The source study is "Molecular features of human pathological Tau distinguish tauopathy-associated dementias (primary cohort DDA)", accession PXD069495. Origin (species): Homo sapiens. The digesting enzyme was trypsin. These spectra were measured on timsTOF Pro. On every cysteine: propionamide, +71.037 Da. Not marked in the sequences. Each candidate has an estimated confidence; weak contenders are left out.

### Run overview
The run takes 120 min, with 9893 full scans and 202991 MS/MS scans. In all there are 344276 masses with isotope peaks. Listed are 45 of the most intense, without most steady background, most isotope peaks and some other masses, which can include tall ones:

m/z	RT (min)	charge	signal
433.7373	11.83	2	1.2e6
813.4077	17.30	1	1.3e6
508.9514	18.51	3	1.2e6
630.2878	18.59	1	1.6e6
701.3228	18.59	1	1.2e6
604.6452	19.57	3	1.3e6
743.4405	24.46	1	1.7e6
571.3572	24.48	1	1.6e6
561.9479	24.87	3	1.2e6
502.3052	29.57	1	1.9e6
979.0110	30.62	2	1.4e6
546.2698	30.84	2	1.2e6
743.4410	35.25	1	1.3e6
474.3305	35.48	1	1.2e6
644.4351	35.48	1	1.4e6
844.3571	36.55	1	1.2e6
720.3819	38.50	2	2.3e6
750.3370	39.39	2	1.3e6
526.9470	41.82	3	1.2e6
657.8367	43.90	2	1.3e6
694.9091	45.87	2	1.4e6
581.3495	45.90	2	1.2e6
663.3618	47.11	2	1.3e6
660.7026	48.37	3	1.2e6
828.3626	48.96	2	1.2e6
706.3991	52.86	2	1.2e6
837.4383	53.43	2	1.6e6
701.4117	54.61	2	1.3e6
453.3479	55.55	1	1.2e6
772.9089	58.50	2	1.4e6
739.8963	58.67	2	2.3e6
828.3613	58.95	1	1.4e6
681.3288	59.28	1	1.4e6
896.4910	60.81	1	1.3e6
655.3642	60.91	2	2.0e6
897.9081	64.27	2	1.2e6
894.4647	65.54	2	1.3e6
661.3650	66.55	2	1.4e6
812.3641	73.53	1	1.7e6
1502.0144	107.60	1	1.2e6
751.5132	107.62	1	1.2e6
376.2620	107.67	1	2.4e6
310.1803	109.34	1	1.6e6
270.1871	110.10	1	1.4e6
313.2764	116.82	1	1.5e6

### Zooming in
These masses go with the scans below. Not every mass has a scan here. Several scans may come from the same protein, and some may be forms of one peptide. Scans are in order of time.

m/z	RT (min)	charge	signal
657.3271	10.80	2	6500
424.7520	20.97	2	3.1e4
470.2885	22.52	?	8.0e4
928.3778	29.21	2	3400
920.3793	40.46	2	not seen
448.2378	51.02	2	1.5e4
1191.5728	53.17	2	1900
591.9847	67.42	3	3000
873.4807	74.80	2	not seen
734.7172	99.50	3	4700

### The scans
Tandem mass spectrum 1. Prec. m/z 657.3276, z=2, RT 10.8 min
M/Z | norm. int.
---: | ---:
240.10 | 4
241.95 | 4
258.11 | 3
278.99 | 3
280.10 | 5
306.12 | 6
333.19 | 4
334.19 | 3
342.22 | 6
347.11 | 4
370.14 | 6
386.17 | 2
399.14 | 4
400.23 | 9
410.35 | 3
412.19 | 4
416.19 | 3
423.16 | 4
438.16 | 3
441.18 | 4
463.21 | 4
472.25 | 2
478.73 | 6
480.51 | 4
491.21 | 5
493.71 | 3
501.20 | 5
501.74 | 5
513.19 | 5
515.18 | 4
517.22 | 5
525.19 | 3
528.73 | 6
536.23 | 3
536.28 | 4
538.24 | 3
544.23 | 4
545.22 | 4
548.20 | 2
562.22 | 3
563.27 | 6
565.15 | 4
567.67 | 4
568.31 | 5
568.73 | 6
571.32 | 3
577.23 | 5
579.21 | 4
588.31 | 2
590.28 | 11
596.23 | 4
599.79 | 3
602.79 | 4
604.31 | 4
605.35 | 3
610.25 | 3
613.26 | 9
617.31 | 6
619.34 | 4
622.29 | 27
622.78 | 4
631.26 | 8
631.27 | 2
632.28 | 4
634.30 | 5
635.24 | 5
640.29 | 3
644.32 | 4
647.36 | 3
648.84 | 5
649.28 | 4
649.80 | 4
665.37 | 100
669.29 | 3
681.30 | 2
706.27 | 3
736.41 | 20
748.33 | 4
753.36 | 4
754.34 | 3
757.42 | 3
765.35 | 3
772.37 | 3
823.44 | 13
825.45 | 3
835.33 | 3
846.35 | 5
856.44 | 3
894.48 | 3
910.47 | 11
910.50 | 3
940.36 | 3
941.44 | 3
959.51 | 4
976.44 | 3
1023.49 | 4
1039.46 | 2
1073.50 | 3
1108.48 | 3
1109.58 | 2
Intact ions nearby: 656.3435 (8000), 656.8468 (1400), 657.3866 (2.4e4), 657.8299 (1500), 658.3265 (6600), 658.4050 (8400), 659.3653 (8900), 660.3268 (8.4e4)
Suggested sequence: RFYVVACDNR
Conf.: 80%
Next best: another sequence or form (20%)
From: Eosinophil cationic protein (RNASE3, P12724), if the peptide is right
Peak labels:
mz,ion
649.28,y5
748.33,y6
665.37,b5
333.19,b5++
736.41,b6
910.47,b7
386.17,y3-H2O
631.26,y5-H2O
647.36,b5-H2O

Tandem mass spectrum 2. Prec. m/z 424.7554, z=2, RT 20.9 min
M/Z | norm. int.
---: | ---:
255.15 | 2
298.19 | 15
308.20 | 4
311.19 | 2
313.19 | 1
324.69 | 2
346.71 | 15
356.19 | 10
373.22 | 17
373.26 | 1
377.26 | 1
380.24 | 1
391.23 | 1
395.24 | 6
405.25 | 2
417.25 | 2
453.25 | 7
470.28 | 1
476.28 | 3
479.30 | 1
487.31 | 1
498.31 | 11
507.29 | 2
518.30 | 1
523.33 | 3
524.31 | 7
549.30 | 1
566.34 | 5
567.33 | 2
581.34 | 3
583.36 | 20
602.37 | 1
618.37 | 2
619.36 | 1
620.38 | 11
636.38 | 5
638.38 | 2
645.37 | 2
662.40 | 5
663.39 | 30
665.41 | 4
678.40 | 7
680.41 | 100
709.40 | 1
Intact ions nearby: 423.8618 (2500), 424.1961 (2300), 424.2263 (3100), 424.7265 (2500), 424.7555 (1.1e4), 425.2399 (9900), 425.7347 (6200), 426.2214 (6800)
Suggested sequence: PAPLPPTR
Conf.: 95%
From: Rho GTPase-activating protein 32 (ARHGAP32, A7KAX9)
Peak labels:
mz,ion
373.22,y3
470.28,y4
583.36,y5
680.41,y6
476.28,b5
356.19,y3-NH3
453.25,y4-NH3
566.34,y5-NH3
662.40,y6-H2O
663.39,y6-NH3
308.20,int. PLP
405.25,int. PLPP

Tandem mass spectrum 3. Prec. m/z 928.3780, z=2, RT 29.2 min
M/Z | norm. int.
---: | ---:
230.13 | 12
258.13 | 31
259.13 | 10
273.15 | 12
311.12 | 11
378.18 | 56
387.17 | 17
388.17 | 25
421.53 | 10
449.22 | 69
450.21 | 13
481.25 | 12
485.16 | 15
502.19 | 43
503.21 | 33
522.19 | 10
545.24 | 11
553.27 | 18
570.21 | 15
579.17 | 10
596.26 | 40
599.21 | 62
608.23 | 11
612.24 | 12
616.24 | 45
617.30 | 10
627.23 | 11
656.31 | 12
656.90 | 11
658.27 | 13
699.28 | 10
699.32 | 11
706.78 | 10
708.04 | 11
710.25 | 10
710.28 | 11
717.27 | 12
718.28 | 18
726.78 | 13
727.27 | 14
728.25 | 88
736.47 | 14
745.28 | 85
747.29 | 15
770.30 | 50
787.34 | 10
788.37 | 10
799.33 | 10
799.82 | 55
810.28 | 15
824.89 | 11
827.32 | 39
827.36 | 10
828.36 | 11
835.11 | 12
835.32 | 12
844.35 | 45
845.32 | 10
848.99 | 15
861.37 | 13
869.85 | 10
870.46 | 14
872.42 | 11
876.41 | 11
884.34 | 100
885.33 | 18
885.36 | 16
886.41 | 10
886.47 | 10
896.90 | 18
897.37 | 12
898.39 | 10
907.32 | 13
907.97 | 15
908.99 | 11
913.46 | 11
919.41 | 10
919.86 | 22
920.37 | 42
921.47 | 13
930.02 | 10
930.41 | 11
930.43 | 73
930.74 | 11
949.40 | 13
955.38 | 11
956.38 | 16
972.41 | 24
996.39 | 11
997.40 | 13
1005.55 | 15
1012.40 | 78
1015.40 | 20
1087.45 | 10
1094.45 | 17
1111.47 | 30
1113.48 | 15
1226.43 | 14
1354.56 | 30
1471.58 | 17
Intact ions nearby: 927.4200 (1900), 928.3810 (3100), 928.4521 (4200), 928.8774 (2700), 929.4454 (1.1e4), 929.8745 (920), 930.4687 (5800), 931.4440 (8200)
Suggested sequence: WAEDNEVQNCM(+15.99)ACGK
Conf.: 99%
From: Early endosome antigen 1 (EEA1, Q15075)
Peak labels:
mz,ion
378.18,y3
449.22,y4
596.26,y5
770.30,y6
884.34,y7
1012.40,y8
1111.47,y9
1354.56,y11
799.82,y13++
835.32,y14++
258.13,b2
387.17,b3
502.19,b4
616.24,b5
745.28,b6
844.35,b7
972.41,b8
1094.45,y9-NH3
612.24,y10-NH3++
726.78,y12-NH3++
599.21,b5-NH3
727.27,b6-H2O
728.25,b6-NH3
827.32,b7-NH3
955.38,b8-NH3
230.13,a2
919.86,parent-NH3++
920.37,parent-NH3++ isotope

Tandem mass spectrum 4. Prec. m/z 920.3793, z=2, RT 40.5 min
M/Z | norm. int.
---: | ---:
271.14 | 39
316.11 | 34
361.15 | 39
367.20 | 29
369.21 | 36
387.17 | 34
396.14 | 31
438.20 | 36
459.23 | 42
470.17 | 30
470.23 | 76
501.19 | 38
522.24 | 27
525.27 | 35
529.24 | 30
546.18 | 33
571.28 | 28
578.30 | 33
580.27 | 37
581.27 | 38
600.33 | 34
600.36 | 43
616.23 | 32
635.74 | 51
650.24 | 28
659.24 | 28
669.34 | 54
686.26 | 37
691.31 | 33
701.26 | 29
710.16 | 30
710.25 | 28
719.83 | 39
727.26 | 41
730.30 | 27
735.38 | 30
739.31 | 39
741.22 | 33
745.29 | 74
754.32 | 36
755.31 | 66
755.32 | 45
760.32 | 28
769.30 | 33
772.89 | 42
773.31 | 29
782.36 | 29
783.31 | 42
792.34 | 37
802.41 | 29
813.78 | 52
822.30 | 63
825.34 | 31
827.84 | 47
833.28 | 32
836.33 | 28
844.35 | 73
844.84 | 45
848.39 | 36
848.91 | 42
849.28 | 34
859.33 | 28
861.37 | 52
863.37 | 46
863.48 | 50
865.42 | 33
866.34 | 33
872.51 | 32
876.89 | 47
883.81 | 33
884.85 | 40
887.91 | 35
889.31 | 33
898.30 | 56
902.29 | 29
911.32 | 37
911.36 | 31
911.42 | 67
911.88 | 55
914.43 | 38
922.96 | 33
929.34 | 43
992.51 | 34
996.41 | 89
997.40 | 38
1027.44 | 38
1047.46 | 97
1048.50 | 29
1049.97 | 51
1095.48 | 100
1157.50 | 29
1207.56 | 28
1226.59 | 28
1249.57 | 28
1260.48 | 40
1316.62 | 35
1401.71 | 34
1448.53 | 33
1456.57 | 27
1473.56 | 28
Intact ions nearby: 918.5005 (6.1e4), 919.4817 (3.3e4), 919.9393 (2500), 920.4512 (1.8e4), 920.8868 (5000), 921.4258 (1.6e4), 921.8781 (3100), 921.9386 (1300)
Against scan 3, this peptide measures about 16.00 Da lighter. The peaks in common include that scan's b3, b5, b6 and b7. Shifted by that mass: that scan's y6 to 754.32, y8 to 996.41, y9 to 1095.48.
Suggested sequence: WAEDNEVQNCMACGK
Conf.: 90%
From: Early endosome antigen 1 (EEA1, Q15075)
Peak labels:
mz,ion
754.32,y6
996.41,y8
1095.48,y9
387.17,b3
616.23,b5
745.29,b6
844.35,b7
1260.48,b10
361.15,y3-NH3
783.31,y13-NH3++
727.26,b6-H2O
911.36,parent-H2O++
911.88,parent-NH3++

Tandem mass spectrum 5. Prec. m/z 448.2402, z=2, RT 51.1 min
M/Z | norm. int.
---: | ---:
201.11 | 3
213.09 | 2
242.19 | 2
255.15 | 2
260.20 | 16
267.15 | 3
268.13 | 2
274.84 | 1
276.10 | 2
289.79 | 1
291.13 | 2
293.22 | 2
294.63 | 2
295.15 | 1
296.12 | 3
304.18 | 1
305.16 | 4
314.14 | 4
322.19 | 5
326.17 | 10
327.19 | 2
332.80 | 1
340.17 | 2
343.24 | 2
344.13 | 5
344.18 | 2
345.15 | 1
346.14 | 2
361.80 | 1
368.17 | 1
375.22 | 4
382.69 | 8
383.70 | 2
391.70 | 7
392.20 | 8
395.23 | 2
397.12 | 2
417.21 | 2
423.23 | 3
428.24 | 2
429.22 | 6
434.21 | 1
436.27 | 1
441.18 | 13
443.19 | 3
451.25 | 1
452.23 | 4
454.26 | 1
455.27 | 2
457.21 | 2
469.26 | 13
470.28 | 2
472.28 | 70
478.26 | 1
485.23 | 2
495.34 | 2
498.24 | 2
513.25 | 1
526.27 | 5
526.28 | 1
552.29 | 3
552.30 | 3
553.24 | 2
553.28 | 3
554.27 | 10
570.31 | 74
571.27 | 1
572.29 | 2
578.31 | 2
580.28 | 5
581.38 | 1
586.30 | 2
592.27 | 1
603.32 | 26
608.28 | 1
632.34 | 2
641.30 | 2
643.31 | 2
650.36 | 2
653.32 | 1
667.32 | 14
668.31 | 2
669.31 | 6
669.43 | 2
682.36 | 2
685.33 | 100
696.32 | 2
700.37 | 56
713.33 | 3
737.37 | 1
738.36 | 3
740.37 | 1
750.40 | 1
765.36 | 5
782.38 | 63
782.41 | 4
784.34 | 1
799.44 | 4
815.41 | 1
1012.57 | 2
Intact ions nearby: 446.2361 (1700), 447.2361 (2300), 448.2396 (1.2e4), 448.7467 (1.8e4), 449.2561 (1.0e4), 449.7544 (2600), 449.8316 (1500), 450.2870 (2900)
Suggested sequence: IPDTFFR
Conf.: 99%
From: Gamma-aminobutyric acid receptor subunit gamma-2 (GABRG2, P18507) (or a close relative)
Peak labels:
mz,ion
322.19,y2
469.26,y3
570.31,y4
685.33,y5
782.38,y6
391.70,y6++
326.17,b3
304.18,y2-H2O
305.16,y2-NH3
451.25,y3-H2O
452.23,y3-NH3
552.30,y4-H2O
553.28,y4-NH3
667.32,y5-H2O
668.31,y5-NH3
765.36,y6-NH3
382.69,y6-H2O++
295.15,int. FF
296.12,int. PDT-H2O
314.14,int. PDT

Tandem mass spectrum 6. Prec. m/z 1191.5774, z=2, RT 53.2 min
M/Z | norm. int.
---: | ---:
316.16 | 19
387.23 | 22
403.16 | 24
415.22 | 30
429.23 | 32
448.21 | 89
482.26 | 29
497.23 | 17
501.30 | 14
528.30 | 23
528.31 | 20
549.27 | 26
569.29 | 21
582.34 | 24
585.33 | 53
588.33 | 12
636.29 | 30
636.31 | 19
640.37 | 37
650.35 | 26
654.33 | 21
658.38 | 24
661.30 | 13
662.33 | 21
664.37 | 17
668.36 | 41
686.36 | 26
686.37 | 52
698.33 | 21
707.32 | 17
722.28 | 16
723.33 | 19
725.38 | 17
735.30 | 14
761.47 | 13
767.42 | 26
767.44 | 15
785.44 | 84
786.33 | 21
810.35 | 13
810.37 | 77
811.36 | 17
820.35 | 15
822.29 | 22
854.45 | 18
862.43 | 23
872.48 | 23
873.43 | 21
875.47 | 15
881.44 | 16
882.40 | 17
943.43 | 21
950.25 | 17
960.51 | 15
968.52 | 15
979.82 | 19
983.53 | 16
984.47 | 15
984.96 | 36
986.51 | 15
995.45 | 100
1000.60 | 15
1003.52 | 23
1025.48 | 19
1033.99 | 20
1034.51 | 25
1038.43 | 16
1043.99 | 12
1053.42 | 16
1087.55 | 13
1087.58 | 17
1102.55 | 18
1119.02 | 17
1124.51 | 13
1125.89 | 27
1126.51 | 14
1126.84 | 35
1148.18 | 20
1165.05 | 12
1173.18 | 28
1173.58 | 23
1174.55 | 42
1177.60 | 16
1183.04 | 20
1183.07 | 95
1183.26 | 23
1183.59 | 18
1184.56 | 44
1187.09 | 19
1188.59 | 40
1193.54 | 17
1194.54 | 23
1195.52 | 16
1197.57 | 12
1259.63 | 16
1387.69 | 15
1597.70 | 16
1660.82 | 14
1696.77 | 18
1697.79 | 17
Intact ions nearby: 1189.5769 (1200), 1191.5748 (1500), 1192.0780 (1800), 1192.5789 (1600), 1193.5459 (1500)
Suggested sequence: VSEVIGTVSNTTAQNASSSTWDK
Conf.: 99%
From: Rho GTPase-activating protein 32 (ARHGAP32, A7KAX9)
Peak labels:
mz,ion
448.21,y3
549.27,y4
636.29,y5
723.33,y6
810.37,y7
995.45,y9
1194.54,y11
1597.70,y15
1696.77,y16
984.47,y19++
1033.99,y20++
415.22,b4
528.30,b5
585.33,b6
686.37,b7
785.44,b8
872.48,b9
986.51,b10
1087.55,b11
1188.59,b12
1259.63,b13
1387.69,b14
1025.48,y20-NH3++
668.36,b7-H2O
767.42,b8-H2O
854.45,b9-H2O
968.52,b10-H2O
1183.07,parent-NH3++
403.16,int. TWD
429.23,int. SEVI

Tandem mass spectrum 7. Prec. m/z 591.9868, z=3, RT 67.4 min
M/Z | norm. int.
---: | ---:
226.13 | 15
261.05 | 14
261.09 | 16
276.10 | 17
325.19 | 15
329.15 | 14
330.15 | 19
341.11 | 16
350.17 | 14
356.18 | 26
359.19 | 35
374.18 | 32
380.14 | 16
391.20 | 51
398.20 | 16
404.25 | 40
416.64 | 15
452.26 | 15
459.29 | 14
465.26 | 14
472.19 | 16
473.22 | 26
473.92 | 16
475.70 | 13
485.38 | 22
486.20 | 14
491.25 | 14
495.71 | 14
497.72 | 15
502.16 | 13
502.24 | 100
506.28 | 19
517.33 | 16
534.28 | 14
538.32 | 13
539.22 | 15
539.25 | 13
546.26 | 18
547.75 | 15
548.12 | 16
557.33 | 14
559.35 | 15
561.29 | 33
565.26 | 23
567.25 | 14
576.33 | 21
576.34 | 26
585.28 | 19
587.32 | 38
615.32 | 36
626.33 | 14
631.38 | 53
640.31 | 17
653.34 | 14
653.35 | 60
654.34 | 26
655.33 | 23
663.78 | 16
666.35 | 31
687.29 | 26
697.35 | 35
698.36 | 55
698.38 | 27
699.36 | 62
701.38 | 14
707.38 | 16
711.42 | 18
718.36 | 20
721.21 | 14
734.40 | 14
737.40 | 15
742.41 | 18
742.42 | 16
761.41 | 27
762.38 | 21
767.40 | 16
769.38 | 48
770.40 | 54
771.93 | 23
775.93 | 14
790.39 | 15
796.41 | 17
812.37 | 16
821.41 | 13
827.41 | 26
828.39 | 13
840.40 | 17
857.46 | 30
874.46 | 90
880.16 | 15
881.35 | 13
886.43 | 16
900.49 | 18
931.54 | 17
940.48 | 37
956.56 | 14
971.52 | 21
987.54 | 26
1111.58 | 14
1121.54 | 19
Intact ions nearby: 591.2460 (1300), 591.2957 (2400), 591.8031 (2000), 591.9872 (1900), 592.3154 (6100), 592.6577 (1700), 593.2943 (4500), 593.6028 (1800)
Suggested sequence: (+27.99)-LTMQITALNENLGTVK
Conf.: 85%
Next best: another sequence or form (15%)
From: Early endosome antigen 1 (EEA1, Q15075)
Peak labels:
mz,ion
404.25,y4
517.33,y5
631.38,y6
874.46,y8
987.54,y9
374.18,b3
502.24,b4
615.32,b5
900.49,b8
742.41,y7-H2O
698.36,b6-H2O
769.38,b7-H2O
587.32,a5

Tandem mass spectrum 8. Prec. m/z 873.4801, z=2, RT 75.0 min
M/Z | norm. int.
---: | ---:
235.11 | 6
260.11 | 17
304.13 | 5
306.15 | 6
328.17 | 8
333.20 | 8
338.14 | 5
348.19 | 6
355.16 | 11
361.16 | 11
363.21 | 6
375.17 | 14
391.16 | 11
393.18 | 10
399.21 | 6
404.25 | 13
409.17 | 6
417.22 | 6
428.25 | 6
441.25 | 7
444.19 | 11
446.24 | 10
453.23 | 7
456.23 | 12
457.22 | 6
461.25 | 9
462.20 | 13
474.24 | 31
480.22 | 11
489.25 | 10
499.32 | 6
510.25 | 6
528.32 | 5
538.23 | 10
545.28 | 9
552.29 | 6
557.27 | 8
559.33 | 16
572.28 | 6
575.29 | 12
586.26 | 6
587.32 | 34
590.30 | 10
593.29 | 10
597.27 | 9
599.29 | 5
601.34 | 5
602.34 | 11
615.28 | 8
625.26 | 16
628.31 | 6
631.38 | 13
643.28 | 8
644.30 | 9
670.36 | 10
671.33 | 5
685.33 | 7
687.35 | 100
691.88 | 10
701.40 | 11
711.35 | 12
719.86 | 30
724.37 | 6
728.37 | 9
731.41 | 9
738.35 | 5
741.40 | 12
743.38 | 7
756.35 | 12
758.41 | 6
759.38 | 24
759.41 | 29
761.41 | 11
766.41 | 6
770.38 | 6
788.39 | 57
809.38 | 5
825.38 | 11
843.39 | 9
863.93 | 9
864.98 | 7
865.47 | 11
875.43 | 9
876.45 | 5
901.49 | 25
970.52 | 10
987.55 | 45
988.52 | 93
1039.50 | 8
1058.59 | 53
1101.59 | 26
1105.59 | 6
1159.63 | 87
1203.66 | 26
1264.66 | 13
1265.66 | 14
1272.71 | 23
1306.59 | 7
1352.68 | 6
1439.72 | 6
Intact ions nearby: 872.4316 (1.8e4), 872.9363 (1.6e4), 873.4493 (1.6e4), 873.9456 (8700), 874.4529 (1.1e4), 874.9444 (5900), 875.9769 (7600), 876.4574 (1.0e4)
Compared with scan 7, this peptide measures about 27.99 Da lighter. The peaks in common include that scan's y4, y6 and y9. Moved by the same mass: that scan's b4 to 474.24, b5 to 587.32.
Suggested sequence: LTMQITALNENLGTVK
Conf.: 90%
From: Early endosome antigen 1 (EEA1, Q15075)
Peak labels:
mz,ion
404.25,y4
631.38,y6
987.55,y9
1058.59,y10
1159.63,y11
1272.71,y12
766.41,y14++
474.24,b4
587.32,b5
759.41,b7
499.32,y5-H2O
970.52,y9-NH3
691.88,y13-H2O++
328.17,b3-H2O
456.23,b4-H2O
457.22,b4-NH3
670.36,b6-H2O
741.40,b7-H2O
446.24,a4
559.33,a5
Probable second peptide in the scan: YAASSYLSLTPEQWK, 2+, precursor 872.44. Ions: b4 393.18, y3 461.25, b6 643.28, y5 687.35, y6 788.39, b8 843.39, y7 901.49, y10 1264.66

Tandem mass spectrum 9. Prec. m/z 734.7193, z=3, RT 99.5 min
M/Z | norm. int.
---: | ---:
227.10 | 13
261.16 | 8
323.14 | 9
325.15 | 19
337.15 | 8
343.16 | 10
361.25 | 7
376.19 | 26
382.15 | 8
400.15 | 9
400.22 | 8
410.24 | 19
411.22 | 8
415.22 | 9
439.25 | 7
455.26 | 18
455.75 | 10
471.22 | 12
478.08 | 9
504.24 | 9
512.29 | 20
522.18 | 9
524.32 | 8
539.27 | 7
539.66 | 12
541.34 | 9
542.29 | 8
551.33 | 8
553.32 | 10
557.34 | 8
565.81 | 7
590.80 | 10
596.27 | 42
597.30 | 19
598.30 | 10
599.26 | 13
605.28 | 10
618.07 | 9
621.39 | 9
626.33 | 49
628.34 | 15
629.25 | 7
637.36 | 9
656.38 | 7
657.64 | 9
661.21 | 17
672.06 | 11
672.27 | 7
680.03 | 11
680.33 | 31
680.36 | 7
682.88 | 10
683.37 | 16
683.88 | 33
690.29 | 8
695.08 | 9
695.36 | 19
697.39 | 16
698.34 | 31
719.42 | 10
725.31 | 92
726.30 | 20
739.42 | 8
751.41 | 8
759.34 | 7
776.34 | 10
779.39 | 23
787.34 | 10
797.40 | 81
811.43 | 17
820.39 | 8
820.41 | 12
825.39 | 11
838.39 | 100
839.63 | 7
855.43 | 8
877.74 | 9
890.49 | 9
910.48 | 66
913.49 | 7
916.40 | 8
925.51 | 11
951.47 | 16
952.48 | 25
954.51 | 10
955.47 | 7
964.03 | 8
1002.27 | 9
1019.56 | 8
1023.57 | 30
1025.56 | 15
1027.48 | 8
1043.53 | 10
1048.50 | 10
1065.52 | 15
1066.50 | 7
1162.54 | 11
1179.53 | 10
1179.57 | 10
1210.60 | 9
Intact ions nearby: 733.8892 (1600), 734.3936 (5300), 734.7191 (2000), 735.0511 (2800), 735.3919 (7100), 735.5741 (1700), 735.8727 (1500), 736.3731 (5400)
Suggested sequence: VPEGDVTVILNNLLEGYDNK
Conf.: 99%
From: Gamma-aminobutyric acid receptor subunit gamma-2 (GABRG2, P18507)
Peak labels:
mz,ion
596.27,y5
725.31,y6
838.39,y7
951.47,y8
1065.52,y9
1179.57,y10
698.34,b7
797.40,b8
910.48,b9
1023.57,b10
820.39,y7-H2O
1048.50,y9-NH3
1162.54,y10-NH3
1043.53,y19-NH3++
680.33,b7-H2O
779.39,b8-H2O
455.26,int. ILNN

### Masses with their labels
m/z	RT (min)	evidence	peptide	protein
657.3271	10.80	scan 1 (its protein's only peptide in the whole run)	RFYVVACDNR (uncertain)	RNASE3, if the peptide is right (rests on one peptide)
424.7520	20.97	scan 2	PAPLPPTR	ARHGAP32
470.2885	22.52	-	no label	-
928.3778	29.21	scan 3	WAEDNEVQNCM(+15.99)ACGK	EEA1
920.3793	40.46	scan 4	WAEDNEVQNCMACGK	EEA1
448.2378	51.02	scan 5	IPDTFFR	GABRG2 (or a close relative)
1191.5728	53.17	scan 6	VSEVIGTVSNTTAQNASSSTWDK	ARHGAP32
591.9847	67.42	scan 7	(+27.99)-LTMQITALNENLGTVK	EEA1
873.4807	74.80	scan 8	LTMQITALNENLGTVK	EEA1
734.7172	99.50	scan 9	VPEGDVTVILNNLLEGYDNK	GABRG2

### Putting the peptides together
- Scans 2 and 6: 2 peptides of Rho GTPase-activating protein 32 (ARHGAP32, A7KAX9). These scans cover residues 919-941 and 1410-1417 of its 2087 residues.
- Scans 3, 4, 7 and 8: 2 peptides of Early endosome antigen 1 (EEA1, Q15075). These scans cover residues 1239-1254 and 1349-1363 of its 1411 residues.
- Scans 5 and 9: 2 peptides of Gamma-aminobutyric acid receptor subunit gamma-2 (GABRG2, P18507). These scans cover residues 61-80 and 147-153 of its 475 residues. 1 of the peptides could also come from a close relative.